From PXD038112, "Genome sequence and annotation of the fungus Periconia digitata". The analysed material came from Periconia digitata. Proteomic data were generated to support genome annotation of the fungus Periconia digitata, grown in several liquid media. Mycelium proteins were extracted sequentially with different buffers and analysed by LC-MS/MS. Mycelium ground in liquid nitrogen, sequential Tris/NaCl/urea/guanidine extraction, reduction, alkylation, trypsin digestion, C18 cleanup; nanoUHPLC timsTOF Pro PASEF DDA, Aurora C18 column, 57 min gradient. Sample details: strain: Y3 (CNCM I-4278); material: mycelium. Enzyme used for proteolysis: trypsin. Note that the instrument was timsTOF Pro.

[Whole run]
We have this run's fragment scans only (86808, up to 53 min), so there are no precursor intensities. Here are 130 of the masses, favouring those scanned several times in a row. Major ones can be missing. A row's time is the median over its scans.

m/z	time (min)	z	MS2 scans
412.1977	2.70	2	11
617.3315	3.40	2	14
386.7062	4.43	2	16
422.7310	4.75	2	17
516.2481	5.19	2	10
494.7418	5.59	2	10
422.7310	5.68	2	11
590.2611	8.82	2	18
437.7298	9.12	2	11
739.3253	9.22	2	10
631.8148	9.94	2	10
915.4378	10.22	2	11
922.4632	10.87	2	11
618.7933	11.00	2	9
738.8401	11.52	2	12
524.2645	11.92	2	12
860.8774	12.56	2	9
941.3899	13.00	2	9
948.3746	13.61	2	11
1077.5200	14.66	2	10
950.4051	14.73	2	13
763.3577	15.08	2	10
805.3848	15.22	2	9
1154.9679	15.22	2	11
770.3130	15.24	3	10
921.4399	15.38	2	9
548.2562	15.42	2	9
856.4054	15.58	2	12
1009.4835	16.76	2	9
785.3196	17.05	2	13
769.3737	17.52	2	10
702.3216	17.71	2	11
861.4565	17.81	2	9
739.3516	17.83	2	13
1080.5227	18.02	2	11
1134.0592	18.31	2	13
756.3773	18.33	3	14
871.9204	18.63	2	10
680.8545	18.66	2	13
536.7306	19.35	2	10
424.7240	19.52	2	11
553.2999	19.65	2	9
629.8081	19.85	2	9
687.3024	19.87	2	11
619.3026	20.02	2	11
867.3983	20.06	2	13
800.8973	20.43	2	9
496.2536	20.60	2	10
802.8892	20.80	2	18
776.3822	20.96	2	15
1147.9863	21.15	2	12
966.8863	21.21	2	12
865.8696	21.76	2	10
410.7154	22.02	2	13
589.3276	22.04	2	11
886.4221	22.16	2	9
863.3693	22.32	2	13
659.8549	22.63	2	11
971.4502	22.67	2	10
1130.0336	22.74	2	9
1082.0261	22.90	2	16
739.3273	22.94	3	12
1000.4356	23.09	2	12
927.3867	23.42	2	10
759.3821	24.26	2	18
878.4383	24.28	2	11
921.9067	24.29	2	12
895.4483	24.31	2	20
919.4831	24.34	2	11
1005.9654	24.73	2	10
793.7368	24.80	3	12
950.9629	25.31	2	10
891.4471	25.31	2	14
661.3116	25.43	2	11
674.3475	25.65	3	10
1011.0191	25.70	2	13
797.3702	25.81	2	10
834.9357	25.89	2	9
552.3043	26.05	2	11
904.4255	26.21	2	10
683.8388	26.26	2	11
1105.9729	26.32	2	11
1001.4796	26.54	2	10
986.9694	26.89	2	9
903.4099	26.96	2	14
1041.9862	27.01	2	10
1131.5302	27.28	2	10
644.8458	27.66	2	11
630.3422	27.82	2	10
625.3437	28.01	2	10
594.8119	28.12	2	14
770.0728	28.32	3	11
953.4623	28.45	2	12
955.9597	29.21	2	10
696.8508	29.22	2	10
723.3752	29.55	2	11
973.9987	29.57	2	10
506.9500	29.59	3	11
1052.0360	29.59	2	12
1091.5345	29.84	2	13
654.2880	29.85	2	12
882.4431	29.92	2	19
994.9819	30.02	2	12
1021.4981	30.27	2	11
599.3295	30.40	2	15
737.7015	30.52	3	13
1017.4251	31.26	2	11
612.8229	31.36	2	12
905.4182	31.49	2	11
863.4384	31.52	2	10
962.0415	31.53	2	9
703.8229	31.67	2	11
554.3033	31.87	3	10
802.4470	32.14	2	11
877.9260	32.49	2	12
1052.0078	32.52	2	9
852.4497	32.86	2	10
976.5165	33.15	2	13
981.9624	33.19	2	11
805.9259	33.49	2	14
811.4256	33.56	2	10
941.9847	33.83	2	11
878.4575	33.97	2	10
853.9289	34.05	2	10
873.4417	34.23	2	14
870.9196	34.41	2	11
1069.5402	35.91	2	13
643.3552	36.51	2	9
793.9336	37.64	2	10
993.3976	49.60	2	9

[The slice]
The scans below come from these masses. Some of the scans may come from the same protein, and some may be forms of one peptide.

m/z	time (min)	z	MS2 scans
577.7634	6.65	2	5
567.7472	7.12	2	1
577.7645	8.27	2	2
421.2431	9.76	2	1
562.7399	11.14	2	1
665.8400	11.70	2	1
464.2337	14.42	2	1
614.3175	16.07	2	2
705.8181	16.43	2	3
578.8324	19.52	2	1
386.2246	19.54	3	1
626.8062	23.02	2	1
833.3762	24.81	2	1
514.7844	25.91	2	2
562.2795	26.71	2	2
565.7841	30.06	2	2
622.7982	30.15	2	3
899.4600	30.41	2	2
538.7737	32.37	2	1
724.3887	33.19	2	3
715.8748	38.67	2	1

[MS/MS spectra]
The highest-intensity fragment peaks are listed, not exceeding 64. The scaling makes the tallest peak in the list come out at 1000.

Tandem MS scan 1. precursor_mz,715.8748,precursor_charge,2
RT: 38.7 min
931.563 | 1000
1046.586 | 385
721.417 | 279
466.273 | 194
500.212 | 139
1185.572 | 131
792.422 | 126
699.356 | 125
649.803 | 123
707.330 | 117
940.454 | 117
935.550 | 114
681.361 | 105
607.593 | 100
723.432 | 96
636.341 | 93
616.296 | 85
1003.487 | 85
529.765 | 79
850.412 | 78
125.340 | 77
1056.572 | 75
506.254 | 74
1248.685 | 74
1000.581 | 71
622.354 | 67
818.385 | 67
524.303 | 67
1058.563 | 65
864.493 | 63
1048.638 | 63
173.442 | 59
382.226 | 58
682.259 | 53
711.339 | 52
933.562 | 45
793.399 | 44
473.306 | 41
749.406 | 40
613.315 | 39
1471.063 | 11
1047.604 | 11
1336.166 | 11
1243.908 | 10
Suggested sequence: [Gln->pyro-Glu]-QSSVDPLTFNIVK
Estimated confidence: fairly confident, 90%
Other contenders: none found
Explained peaks:
473.306: y4
721.417: y6
931.563: y8
1046.586: y9
1185.572: b11

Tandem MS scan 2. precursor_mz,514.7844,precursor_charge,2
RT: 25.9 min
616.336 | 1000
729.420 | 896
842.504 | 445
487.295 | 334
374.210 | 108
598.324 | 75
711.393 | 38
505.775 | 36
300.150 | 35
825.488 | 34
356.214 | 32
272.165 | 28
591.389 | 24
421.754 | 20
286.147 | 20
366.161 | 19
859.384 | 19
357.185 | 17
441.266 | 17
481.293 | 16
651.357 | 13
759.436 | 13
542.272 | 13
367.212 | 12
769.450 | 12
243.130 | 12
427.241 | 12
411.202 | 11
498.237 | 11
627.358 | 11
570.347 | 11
Suggested sequence: GELLELAQR
Estimated confidence: confident, 99%
Other contenders: none found
Explained peaks:
243.130: int. EL
286.147: y2-NH3
300.150: b3
356.214: y6-H2O++
357.185: y3-NH3
374.210: y3
421.754: y7++
487.295: y4
505.775: prec-H2O++
542.272: b5
598.324: y5-H2O
616.336: y5
729.420: y6
825.488: y7-NH3
842.504: y7

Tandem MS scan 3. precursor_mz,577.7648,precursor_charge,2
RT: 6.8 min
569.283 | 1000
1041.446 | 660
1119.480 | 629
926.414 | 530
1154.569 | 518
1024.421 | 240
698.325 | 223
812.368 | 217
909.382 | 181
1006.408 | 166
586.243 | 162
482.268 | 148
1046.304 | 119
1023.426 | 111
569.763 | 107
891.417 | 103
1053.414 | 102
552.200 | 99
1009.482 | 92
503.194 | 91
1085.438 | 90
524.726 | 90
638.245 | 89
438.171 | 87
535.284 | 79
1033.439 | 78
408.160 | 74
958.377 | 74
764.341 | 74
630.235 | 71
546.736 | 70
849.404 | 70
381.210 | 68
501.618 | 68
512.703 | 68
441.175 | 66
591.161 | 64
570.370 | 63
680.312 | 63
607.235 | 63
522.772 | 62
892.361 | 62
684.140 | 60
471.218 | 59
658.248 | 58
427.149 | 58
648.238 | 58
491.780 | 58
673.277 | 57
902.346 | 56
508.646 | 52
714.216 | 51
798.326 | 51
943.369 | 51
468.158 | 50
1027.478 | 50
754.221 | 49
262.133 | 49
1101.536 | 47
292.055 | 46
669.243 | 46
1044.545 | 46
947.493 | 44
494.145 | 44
Suggested sequence: LDNNESTYAK
Estimated confidence: confident, 99%
Other contenders: none found
Explained peaks:
381.210: y3
482.268: y4
512.703: y9-NH3++
569.283: y5
586.243: b5
673.277: b6
680.312: y6-H2O
698.325: y6
812.368: y7
909.382: y8-NH3
926.414: y8
1023.426: y9-H2O
1024.421: y9-NH3
1041.446: y9

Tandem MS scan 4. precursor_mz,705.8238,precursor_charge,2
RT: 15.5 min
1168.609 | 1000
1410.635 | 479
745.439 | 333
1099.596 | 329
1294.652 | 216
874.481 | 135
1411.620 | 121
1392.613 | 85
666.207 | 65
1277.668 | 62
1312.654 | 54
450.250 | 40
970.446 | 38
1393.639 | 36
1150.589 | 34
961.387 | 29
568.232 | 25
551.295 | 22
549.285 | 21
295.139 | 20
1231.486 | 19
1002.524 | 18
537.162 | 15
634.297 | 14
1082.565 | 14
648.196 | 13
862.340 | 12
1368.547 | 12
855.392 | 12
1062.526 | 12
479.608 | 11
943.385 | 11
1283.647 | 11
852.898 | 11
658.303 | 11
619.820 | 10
Suggested sequence: GSS[Phospho]PQEPVVTTTK
Estimated confidence: tentative, 60%
Other contenders: GS[Phospho]SPQEPVVTTTK, doubtful, 25%
Explained peaks for the first candidate:
450.250: y4
537.162: b5
568.232: b6-H3PO4
648.196: b6-H2O
666.207: b6
745.439: y7
862.340: b8
874.481: y8
943.385: b9-H2O
961.387: b9
1002.524: y9
1082.565: y10-NH3
1099.596: y10
1168.609: y11-H3PO4
1410.635: prec

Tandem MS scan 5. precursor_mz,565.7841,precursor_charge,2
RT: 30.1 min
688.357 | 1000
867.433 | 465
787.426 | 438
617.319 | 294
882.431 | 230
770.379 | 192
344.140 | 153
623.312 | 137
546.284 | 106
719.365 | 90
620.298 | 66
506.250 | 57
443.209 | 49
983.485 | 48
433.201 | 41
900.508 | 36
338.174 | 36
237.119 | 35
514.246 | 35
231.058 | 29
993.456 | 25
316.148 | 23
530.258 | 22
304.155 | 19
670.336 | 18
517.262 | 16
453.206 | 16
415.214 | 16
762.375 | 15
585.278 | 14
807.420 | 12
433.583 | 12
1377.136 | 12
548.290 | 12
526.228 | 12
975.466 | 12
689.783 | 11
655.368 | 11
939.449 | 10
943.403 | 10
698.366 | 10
Suggested sequence: DDLVAAIEER
Estimated confidence: confident, 99%
Other contenders: none found
Explained peaks:
231.058: b2
304.155: y2
316.148: a3
344.140: b3
415.214: a4
433.201: y3
443.209: b4
514.246: b5
546.284: y4
585.278: b6
617.319: y5
688.357: y6
698.366: b7
787.426: y7
900.508: y8

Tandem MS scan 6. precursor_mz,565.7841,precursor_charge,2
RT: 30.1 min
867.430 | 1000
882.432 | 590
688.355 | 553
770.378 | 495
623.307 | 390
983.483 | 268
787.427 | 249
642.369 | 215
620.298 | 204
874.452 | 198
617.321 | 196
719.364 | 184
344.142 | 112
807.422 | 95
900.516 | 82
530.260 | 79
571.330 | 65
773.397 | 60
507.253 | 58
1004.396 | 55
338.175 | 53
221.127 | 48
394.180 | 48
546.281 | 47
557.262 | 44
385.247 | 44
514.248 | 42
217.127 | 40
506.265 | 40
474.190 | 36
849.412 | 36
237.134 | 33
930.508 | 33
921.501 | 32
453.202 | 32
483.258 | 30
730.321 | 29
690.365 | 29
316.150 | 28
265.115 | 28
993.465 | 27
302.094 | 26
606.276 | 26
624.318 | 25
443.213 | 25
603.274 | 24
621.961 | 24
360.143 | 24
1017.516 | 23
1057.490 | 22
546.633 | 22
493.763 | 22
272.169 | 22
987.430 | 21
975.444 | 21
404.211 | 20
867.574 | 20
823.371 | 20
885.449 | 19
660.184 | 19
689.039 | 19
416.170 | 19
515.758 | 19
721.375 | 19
Same precursor as scan 5 and at about the same time. Recurring here: scan 5's b3, b4, b5, y4, y5, y6, y7 and y8.
Suggested sequence: DDLVAAIEER
Estimated confidence: confident, 99%
Other contenders: none found
Explained peaks:
316.150: a3
344.142: b3
416.170: y3-NH3
443.213: b4
514.248: b5
546.281: y4
557.262: prec-NH3++
617.321: y5
688.355: y6
787.427: y7
900.516: y8

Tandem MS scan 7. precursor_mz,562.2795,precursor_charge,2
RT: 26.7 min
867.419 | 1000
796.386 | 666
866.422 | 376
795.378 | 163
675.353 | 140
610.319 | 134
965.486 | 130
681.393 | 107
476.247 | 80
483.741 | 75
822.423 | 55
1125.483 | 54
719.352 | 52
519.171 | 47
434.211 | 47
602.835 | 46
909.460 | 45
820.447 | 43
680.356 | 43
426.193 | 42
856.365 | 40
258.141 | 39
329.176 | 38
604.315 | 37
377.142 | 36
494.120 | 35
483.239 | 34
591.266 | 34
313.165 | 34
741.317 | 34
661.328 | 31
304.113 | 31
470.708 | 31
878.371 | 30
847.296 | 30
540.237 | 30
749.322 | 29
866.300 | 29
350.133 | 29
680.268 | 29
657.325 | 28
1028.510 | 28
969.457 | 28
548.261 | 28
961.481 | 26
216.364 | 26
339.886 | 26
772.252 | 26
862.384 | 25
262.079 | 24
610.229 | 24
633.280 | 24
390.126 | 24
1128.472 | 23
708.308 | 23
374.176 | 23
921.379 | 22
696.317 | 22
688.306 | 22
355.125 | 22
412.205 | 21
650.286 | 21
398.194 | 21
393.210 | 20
Suggested sequence: ASVADADSFLK
Estimated confidence: fairly confident, 90%
Other contenders: none found
Explained peaks:
258.141: b3
329.176: b4
398.194: y7++
426.193: b5-H2O
483.239: y9++
680.356: y6
795.378: y7
866.422: y8
965.486: y9

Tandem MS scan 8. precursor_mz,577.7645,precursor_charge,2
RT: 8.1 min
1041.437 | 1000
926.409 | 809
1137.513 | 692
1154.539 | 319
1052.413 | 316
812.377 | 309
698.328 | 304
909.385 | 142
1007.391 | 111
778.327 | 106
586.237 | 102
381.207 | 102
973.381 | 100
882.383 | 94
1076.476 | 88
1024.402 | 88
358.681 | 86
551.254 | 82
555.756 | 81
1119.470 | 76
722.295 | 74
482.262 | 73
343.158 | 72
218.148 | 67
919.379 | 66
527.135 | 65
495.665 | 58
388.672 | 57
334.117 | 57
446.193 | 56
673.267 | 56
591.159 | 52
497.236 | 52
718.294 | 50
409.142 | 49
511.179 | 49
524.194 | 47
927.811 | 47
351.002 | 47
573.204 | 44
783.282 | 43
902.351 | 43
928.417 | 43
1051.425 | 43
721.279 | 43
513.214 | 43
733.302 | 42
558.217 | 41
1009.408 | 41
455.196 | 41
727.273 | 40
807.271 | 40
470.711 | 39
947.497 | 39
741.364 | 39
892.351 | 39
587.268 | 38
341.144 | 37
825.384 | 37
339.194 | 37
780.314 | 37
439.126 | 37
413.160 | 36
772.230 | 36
Same precursor as scan 3. Shared peaks include scan 3's b5, b6, y3, y4, y6, y7, y8 and y9.
Suggested sequence: LDNNESTYAK
Estimated confidence: confident, 99%
Other contenders: none found
Explained peaks:
218.148: y2
343.158: b3
381.207: y3
455.196: y8-NH3++
482.262: y4
586.237: b5
673.267: b6
698.328: y6
812.377: y7
909.385: y8-NH3
919.379: b8-H2O
926.409: y8
1024.402: y9-NH3
1041.437: y9

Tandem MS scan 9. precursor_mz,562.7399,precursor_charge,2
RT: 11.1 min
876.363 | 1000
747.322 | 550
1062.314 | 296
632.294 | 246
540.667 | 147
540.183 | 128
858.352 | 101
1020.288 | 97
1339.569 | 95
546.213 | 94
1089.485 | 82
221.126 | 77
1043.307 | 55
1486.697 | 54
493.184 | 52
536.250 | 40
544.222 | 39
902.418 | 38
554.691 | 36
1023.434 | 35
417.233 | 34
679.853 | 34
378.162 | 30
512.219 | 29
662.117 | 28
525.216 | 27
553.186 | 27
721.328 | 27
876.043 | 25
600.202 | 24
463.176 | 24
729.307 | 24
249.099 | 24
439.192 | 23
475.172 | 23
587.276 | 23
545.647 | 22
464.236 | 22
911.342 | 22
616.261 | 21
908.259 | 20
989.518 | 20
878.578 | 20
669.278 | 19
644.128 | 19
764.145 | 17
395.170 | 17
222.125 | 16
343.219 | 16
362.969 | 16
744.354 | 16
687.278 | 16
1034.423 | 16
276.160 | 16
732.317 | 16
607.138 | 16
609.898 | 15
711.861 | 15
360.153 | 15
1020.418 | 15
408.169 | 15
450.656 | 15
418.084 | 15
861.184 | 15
Suggested sequence: TFEDAPDSSR
Estimated confidence: fairly confident, 90%
Other contenders: none found
Explained peaks:
221.126: a2
360.153: b3-H2O
378.162: b3
463.176: int. FEDA
475.172: b4-H2O
493.184: b4
512.219: y9++
546.213: b5-H2O
632.294: y6
729.307: y7-H2O
747.322: y7
858.352: y8-H2O
876.363: y8
1023.434: y9

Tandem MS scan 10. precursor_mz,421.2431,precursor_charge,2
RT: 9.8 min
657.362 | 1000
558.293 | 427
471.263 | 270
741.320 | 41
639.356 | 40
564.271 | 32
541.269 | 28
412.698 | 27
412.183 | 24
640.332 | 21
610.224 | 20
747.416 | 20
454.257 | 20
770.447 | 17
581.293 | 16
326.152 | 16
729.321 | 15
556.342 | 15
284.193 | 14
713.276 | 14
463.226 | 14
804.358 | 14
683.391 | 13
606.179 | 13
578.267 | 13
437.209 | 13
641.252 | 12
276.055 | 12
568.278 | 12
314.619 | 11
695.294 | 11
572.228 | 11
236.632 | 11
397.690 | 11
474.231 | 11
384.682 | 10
Suggested sequence: AIVSPAQR
Estimated confidence: confident, 99%
Other contenders: none found
Explained peaks:
284.193: b3
471.263: y4
541.269: y5-NH3
558.293: y5
639.356: y6-H2O
640.332: y6-NH3
657.362: y6
770.447: y7

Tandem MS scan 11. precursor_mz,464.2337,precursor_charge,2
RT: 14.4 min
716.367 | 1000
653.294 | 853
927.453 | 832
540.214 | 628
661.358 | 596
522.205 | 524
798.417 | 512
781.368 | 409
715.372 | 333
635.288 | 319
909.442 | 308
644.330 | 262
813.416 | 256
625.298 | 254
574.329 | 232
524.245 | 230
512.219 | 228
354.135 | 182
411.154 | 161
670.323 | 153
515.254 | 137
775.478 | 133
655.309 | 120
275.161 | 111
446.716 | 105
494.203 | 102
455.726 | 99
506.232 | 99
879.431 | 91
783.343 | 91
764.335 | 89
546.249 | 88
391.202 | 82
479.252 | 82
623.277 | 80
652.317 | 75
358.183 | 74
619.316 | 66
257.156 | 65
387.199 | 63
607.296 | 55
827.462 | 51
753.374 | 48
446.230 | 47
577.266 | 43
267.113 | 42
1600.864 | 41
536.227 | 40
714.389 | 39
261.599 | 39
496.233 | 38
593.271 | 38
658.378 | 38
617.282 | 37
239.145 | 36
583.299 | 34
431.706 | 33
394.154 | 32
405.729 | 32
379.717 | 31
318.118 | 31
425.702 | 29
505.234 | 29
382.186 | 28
Suggested sequence: [Acetyl]-SHSWLQK
Estimated confidence: confident, 99%
Other contenders: none found
Explained peaks:
257.156: y2-H2O
354.135: b3
387.199: int. SWL
391.202: y6-NH3++
455.726: prec-NH3++
512.219: a4
515.254: int. SWLQ
522.205: b4-H2O
540.214: b4
574.329: y4
625.298: a5
635.288: b5-H2O
644.330: y5-NH3
653.294: b5
661.358: y5
764.335: b6-NH3
781.368: b6
798.417: y6
927.453: prec

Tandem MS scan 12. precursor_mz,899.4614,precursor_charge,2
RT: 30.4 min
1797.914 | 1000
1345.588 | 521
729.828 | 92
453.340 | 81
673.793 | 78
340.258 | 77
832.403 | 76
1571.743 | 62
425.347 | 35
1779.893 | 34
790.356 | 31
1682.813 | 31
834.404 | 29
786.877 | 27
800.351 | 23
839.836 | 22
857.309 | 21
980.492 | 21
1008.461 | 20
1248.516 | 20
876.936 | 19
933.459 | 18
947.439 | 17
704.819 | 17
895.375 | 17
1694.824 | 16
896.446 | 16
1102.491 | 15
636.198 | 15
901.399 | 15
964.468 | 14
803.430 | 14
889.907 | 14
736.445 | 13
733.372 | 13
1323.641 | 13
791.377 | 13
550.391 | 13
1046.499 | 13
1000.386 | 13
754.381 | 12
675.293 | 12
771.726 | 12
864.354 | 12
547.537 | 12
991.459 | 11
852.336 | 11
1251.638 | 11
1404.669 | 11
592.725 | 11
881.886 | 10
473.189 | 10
Suggested sequence: LIILPGEDDPSTPSTSR
Estimated confidence: fairly confident, 90%
Other contenders: none found
Explained peaks:
340.258: b3
425.347: a4
453.340: b4
550.391: b5
729.828: y14++
736.445: b7
832.403: y8
834.404: y16-NH3++
947.439: y9
1248.516: y12
1251.638: b12
1345.588: y13
1571.743: y15
1797.914: prec

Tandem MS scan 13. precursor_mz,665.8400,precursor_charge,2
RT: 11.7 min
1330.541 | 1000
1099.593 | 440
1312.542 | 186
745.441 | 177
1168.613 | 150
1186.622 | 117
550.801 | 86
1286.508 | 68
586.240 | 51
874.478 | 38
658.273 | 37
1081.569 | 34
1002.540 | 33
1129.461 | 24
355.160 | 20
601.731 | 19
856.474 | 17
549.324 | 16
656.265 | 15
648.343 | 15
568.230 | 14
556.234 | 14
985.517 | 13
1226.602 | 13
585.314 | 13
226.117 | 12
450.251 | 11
Suggested sequence: GSSPQEPVVTTTK
Estimated confidence: confident, 99%
Other contenders: none found
Explained peaks:
226.117: int. PQ
355.160: int. PQE
450.251: y4
549.324: y5
568.230: b6-H2O
586.240: b6
745.441: y7
856.474: y8-H2O
874.478: y8
985.517: y9-NH3
1002.540: y9
1081.569: y10-H2O
1099.593: y10
1168.613: y11-H2O
1186.622: y11

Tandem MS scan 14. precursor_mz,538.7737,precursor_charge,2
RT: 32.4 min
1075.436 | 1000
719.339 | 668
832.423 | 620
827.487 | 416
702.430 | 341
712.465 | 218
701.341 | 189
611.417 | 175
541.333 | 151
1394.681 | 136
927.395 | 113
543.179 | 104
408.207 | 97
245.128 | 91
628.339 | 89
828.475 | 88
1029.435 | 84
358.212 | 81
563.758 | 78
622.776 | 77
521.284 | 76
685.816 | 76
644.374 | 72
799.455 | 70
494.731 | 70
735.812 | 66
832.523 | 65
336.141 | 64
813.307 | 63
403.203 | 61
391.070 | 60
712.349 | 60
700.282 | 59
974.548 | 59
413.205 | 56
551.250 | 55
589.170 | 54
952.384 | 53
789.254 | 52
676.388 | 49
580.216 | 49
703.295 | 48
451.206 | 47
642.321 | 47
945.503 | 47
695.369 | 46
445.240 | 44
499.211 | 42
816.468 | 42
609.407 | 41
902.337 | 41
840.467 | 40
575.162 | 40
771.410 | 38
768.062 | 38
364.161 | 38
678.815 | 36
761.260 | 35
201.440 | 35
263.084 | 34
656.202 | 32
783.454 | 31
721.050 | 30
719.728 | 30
Suggested sequence: MLLSGVWDR
Estimated confidence: tentative, 50%
Other contenders: none found
Explained peaks:
245.128: b2
358.212: b3
445.240: b4
719.339: y6
832.423: y7
945.503: y8

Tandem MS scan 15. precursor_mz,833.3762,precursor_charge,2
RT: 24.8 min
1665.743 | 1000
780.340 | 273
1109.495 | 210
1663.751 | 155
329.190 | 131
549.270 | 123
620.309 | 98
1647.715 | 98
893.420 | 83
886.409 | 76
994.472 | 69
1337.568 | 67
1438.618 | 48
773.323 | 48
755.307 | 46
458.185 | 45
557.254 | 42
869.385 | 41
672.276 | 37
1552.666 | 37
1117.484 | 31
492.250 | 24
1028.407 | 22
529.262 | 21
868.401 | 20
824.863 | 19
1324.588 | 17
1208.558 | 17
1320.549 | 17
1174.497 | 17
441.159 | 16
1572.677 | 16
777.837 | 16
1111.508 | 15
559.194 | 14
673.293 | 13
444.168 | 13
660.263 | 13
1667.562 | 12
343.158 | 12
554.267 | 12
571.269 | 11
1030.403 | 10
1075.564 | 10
Suggested sequence: INDDVDTIC[Carbamidomethyl]AGYPGR
Estimated confidence: confident, 99%
Other contenders: none found
Explained peaks:
329.190: y3
343.158: b3
441.159: b4-NH3
444.168: int. NDDV
458.185: b4
492.250: y4
549.270: y5
557.254: b5
620.309: y6
672.276: b6
755.307: b7-H2O
773.323: b7
780.340: y7
824.863: prec-NH3++
868.401: b8-H2O
869.385: b8-NH3
886.409: b8
893.420: y8
994.472: y9
1109.495: y10
1117.484: b10
1174.497: b11
1208.558: y11
1320.549: b12-NH3
1337.568: b12
1438.618: y13
1552.666: y14
1665.743: prec

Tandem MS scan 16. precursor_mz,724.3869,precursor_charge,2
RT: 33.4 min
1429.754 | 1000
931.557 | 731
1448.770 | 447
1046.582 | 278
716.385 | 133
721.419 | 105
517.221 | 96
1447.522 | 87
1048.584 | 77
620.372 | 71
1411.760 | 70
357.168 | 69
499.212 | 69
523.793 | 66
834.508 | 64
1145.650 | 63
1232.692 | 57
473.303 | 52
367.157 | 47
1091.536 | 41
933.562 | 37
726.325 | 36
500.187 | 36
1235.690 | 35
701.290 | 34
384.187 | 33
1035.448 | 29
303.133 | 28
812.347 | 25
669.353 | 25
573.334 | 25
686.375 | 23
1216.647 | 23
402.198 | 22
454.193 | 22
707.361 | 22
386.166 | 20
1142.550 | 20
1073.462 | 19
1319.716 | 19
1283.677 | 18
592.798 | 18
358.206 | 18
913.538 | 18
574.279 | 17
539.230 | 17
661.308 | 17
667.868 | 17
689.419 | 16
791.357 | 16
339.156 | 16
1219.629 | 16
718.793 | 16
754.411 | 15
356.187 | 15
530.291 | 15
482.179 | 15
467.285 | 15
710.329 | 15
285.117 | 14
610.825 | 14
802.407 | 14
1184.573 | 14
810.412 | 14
Relative to scan 1, this peptide measures about 17.02 Da heavier. The peaks in common include scan 1's y4, y6, y8 and y9.
Suggested sequence: QSSVDPLTFNIVK
Estimated confidence: confident, 99%
Other contenders: none found
Explained peaks:
285.117: b3-H2O
303.133: b3
384.187: b4-H2O
402.198: b4
473.303: y4
499.212: b5-H2O
500.187: b5-NH3
517.221: b5
523.793: y9++
573.334: y10++
620.372: y5
710.329: b7-NH3
721.419: y6
810.412: b8-H2O
834.508: y7
913.538: y8-H2O
931.557: y8
1046.582: y9
1145.650: y10
1184.573: b11-H2O
1232.692: y11
1283.677: b12-H2O
1319.716: y12

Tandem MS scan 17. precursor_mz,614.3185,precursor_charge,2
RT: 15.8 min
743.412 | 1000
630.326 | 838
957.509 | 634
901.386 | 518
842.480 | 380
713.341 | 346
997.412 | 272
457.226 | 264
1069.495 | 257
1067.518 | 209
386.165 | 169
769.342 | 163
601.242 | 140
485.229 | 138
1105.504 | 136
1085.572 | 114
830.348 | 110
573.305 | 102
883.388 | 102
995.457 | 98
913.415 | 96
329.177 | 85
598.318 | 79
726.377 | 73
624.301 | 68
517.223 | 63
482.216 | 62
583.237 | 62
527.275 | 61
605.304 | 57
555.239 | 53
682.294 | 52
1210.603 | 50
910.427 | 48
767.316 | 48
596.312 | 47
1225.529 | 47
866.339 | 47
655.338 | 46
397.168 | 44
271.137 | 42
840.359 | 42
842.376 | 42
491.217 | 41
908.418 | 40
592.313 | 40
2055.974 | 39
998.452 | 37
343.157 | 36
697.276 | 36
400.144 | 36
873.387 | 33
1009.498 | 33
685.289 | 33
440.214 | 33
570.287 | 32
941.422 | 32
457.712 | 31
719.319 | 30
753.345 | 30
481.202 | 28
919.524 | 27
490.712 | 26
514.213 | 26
Suggested sequence: AAQDVLGNNAVR
Estimated confidence: confident, 99%
Other contenders: none found
Explained peaks:
271.137: b3
343.157: int. QDV
386.165: b4
485.229: b5
570.287: y11-NH3++
573.305: y5
598.318: b6
630.326: y6
655.338: b7
726.377: y7-NH3
743.412: y7
842.480: y8
957.509: y9
1085.572: y10
Looks chimeric with: NSVSEPTDAPAAA/2 at m/z 615.28, with b5 517.223, y8 713.341, b8 830.348, b9 901.386

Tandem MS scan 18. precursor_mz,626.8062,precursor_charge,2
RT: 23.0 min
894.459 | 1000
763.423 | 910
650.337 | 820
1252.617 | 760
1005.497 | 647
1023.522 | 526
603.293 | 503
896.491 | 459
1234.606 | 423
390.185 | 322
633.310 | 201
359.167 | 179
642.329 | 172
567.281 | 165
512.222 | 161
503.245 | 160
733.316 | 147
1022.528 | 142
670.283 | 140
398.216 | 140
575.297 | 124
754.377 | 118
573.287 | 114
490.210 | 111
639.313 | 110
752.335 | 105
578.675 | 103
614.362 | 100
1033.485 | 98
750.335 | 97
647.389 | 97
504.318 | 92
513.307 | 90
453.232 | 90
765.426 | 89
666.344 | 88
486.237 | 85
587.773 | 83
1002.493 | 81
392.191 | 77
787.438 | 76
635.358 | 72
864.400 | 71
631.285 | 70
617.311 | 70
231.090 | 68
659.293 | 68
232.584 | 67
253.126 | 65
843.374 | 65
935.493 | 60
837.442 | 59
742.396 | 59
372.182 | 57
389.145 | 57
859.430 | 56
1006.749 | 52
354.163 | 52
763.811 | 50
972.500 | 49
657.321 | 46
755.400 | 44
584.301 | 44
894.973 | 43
Suggested sequence: TEQMIFLHPH
Estimated confidence: confident, 99%
Other contenders: none found
Explained peaks:
253.126: y2
389.145: int. EQM
390.185: y3
398.216: int. FLH
503.245: y8-NH3++
567.281: y9-H2O++
650.337: y5
733.316: b6-NH3
750.335: b6
763.423: y6
894.459: y7
1005.497: y8-NH3
1022.528: y8

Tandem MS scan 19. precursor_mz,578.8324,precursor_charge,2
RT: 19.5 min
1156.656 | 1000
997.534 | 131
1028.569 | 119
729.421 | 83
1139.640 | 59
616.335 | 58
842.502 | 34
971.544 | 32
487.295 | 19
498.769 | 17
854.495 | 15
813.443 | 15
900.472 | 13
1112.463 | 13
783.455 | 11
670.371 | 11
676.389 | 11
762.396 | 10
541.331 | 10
Against scan 2, the neutral mass is about 128.10 Da heavier. Shared peaks include that scan's y4, y5, y6 and y7. Moved by the same mass: scan 2's b5 to 670.371 (b6 here).
Suggested sequence: KGELLELAQR
Estimated confidence: confident, 99%
Other contenders: none found
Explained peaks:
487.295: y4
541.331: b5
616.335: y5
670.371: b6
729.421: y6
783.455: b7
842.502: y7
854.495: b8
971.544: y8
1028.569: y9
1156.656: prec

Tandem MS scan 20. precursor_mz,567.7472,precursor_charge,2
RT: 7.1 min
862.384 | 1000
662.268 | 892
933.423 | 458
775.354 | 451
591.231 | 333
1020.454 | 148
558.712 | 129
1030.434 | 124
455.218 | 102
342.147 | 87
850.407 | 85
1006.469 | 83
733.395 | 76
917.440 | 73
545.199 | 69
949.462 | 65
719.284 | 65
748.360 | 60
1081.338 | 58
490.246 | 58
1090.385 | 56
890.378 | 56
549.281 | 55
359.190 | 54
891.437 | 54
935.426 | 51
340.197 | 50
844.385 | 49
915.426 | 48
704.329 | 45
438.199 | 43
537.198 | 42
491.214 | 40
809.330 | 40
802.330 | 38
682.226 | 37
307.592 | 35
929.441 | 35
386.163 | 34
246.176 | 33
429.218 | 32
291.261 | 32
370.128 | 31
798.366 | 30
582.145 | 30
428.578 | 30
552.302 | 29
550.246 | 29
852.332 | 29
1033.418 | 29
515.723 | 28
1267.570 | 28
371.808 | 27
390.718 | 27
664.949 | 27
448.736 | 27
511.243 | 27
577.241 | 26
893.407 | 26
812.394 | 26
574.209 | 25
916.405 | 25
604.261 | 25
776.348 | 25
Suggested sequence: NSASLAADDDR
Estimated confidence: confident, 99%
Other contenders: none found
Explained peaks:
359.190: int. SASL
455.218: b5-H2O
574.209: y5-NH3
591.231: y5
662.268: y6
775.354: y7
862.384: y8
933.423: y9
1020.454: y10

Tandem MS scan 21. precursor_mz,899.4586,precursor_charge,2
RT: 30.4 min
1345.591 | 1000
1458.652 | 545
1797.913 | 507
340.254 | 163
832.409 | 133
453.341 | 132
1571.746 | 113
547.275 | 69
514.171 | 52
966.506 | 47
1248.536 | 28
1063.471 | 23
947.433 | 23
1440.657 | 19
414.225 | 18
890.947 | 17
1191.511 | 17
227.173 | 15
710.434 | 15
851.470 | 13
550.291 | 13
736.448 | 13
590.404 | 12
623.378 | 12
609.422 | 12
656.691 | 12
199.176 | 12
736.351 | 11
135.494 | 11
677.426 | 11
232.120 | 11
The same precursor as scan 12 and at about the same time. Shared peaks include scan 12's b3, b4, b7, y8, y9, y12, y13 and y15.
Suggested sequence: LIILPGEDDPSTPSTSR
Estimated confidence: confident, 99%
Other contenders: none found
Explained peaks:
199.176: a2
227.173: b2
340.254: b3
453.341: b4
514.171: int. PGEDD
547.275: y5
736.448: b7
832.409: y8
851.470: b8
890.947: prec-NH3++
947.433: y9
966.506: b9
1191.511: y11
1248.536: y12
1345.591: y13
1440.657: y14-H2O
1458.652: y14
1571.746: y15
1797.913: prec

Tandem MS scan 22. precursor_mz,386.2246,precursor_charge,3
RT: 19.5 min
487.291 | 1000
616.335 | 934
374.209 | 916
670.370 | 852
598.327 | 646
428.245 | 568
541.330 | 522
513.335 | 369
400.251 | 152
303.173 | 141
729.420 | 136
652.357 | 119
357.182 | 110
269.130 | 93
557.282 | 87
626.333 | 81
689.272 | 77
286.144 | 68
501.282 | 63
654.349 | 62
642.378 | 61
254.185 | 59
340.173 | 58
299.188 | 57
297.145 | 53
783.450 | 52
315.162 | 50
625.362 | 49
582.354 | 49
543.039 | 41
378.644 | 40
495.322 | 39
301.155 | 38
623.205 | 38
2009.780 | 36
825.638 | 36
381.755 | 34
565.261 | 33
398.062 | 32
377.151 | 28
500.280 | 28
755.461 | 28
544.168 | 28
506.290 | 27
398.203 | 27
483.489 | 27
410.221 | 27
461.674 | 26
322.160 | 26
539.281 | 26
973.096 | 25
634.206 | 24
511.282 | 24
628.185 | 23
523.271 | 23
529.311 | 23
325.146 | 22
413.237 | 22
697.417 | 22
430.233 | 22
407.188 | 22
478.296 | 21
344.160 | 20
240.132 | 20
Same neutral mass as scan 19, at another charge and at about the same time. Recurring here: scan 19's b5, b6, b7, y4, y5 and y6.
Suggested sequence: KGELLELAQR
Estimated confidence: confident, 99%
Other contenders: none found
Explained peaks:
286.144: y2-NH3
303.173: y2
315.162: b3
357.182: y3-NH3
374.209: y3
400.251: a4
413.237: y7-NH3++
428.245: b4
487.291: y4
513.335: a5
541.330: b5
598.327: y5-H2O
616.335: y5
642.378: a6
652.357: b6-H2O
670.370: b6
729.420: y6
755.461: a7
783.450: b7

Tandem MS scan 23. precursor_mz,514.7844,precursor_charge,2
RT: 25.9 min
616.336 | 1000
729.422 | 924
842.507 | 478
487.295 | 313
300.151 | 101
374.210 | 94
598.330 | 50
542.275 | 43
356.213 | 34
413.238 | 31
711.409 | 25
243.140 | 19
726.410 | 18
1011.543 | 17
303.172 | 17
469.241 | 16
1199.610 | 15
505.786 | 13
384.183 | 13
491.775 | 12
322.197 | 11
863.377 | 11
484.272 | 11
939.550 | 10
Same precursor as scan 2 and at about the same time. Shared peaks include scan 2's b3, b5, y3, y4, y5, y6 and y7.
Suggested sequence: GELLELAQR
Estimated confidence: confident, 99%
Other contenders: none found
Explained peaks:
300.151: b3
303.172: y2
356.213: y6-H2O++
374.210: y3
413.238: b4
487.295: y4
505.786: prec-H2O++
542.275: b5
598.330: y5-H2O
616.336: y5
711.409: y6-H2O
726.410: b7
729.422: y6
842.507: y7

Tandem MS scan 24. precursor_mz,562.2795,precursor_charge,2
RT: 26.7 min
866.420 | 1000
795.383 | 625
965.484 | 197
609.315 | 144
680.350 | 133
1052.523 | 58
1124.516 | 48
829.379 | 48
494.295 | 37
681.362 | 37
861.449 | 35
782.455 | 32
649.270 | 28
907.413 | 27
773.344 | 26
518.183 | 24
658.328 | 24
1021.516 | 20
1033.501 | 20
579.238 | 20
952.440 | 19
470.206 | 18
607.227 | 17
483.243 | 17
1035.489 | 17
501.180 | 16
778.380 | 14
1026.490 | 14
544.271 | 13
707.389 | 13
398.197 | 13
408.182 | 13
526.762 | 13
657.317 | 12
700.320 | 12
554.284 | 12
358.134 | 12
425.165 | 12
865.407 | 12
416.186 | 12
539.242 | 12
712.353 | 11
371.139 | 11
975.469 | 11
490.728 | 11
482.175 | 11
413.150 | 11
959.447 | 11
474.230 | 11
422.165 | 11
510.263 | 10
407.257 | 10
The same precursor as scan 7 and at about the same time. Shared peaks include that scan's y6, y7, y7++, y8, y9 and y9++.
Suggested sequence: ASVADADSFLK
Estimated confidence: confident, 99%
Other contenders: none found
Explained peaks:
398.197: y7++
407.257: y3
483.243: y9++
494.295: y4
526.762: y10++
609.315: y5
680.350: y6
795.383: y7
866.420: y8
959.447: b10-H2O
965.484: y9
1035.489: y10-NH3
1052.523: y10

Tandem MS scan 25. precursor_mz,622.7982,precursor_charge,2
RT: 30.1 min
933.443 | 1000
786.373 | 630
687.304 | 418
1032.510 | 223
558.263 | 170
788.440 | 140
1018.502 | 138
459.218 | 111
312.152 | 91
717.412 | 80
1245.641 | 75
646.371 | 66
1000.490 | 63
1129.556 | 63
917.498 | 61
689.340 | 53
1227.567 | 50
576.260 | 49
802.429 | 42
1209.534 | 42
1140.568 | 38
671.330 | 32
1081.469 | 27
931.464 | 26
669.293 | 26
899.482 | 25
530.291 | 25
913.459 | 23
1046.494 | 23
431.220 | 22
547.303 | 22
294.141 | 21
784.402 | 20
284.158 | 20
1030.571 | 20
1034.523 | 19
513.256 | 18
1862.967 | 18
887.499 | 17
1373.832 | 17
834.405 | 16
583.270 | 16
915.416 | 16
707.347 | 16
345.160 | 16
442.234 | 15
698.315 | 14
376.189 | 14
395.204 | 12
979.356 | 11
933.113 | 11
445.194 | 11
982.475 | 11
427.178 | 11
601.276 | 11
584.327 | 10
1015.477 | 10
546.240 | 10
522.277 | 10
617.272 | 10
Suggested sequence: DPVFVEYYGR
Estimated confidence: confident, 99%
Other contenders: none found
Explained peaks:
284.158: a3
294.141: b3-H2O
312.152: b3
395.204: y3
459.218: b4
558.263: y4
669.293: y5-H2O
687.304: y5
786.373: y6
915.416: y7-H2O
933.443: y7
1015.477: y8-NH3
1032.510: y8
1129.556: y9

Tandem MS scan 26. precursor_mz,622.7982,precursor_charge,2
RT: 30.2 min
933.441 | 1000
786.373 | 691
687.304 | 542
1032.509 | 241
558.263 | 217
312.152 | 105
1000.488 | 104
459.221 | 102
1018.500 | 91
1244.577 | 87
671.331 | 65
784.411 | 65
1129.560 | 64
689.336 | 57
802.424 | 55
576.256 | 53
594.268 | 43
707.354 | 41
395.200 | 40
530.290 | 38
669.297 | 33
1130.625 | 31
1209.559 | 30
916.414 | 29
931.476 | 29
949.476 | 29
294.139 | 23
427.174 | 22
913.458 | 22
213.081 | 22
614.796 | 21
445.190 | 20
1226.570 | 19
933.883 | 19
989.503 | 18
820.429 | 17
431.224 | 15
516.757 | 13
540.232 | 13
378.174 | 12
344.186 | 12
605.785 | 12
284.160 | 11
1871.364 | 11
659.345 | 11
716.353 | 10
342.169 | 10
The same precursor as scan 25 and at about the same time. The peaks in common include that scan's b4, y3, y4, y5, y6, y7, y8 and y9.
Suggested sequence: DPVFVEYYGR
Estimated confidence: confident, 99%
Other contenders: none found
Explained peaks:
284.160: a3
294.139: b3-H2O
312.152: b3
378.174: y3-NH3
395.200: y3
431.224: a4
459.221: b4
516.757: y8++
558.263: y4
669.297: y5-H2O
687.304: y5
786.373: y6
916.414: y7-NH3
933.441: y7
1032.509: y8
1129.560: y9

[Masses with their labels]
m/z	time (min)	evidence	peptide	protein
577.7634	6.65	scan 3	LDNNESTYAK	Uncharacterized protein (A0A9W4XFZ5)
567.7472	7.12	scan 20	NSASLAADDDR	Uncharacterized protein (A0A9W4XFZ5)
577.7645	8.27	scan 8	LDNNESTYAK	Uncharacterized protein (A0A9W4XFZ5)
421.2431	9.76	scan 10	AIVSPAQR	Uncharacterized protein (A0A9W4XFZ5)
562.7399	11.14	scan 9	TFEDAPDSSR	Amidohydrolase-related domain-containing protein (A0A9W4XL22)
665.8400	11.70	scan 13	GSSPQEPVVTTTK	Uncharacterized protein (A0A9W4XFZ5)
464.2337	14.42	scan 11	[Acetyl]-SHSWLQK	Uncharacterized protein (A0A9W4XFZ5)
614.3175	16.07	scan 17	AAQDVLGNNAVR	Amidohydrolase-related domain-containing protein (A0A9W4XL22)
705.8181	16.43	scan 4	GSS[Phospho]PQEPVVTTTK (site uncertain)	Uncharacterized protein (A0A9W4XFZ5)
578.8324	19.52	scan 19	KGELLELAQR	Uncharacterized protein (A0A9W4XFZ5)
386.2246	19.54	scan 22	KGELLELAQR	Uncharacterized protein (A0A9W4XFZ5)
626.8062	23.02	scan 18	TEQMIFLHPH	Amidohydrolase-related domain-containing protein (A0A9W4XL22)
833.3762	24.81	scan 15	INDDVDTIC[Carbamidomethyl]AGYPGR	Amidohydrolase-related domain-containing protein (A0A9W4XL22)
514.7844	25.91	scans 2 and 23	GELLELAQR	Uncharacterized protein (A0A9W4XFZ5)
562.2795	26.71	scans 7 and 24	ASVADADSFLK	Uncharacterized protein (A0A9W4XFZ5)
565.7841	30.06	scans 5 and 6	DDLVAAIEER	Uncharacterized protein (A0A9W4XFZ5)
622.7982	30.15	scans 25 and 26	DPVFVEYYGR	Uncharacterized protein (A0A9W4XFZ5)
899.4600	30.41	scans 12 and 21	LIILPGEDDPSTPSTSR	Amidohydrolase-related domain-containing protein (A0A9W4XL22)
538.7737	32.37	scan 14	MLLSGVWDR (only a guess)	Amidohydrolase-related domain-containing protein (A0A9W4XL22), if the peptide is right
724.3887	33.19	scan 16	QSSVDPLTFNIVK	Uncharacterized protein (A0A9W4XFZ5)
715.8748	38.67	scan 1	[Gln->pyro-Glu]-QSSVDPLTFNIVK	Uncharacterized protein (A0A9W4XFZ5)

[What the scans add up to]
- Scans 1, 2, 3, 4, 5, 6, 7, 8, 10, 11, 13, 16, 19, 20, 22, 23, 24, 25 and 26: 11 peptides of Uncharacterized protein (PDIGIT_LOCUS184, A0A9W4XFZ5). These scans cover residues 2-8, 11-61, 69-81, 90-100, 128-135 and 279-291 of its 364 residues.
- Scans 9, 12, 15, 17, 18 and 21: 5 peptides of Amidohydrolase-related domain-containing protein (PDIGIT_LOCUS5490, A0A9W4XL22). These scans cover residues 30-56, 106-120, 178-187 and 346-357 of its 363 residues. Scan 14 may belong here too.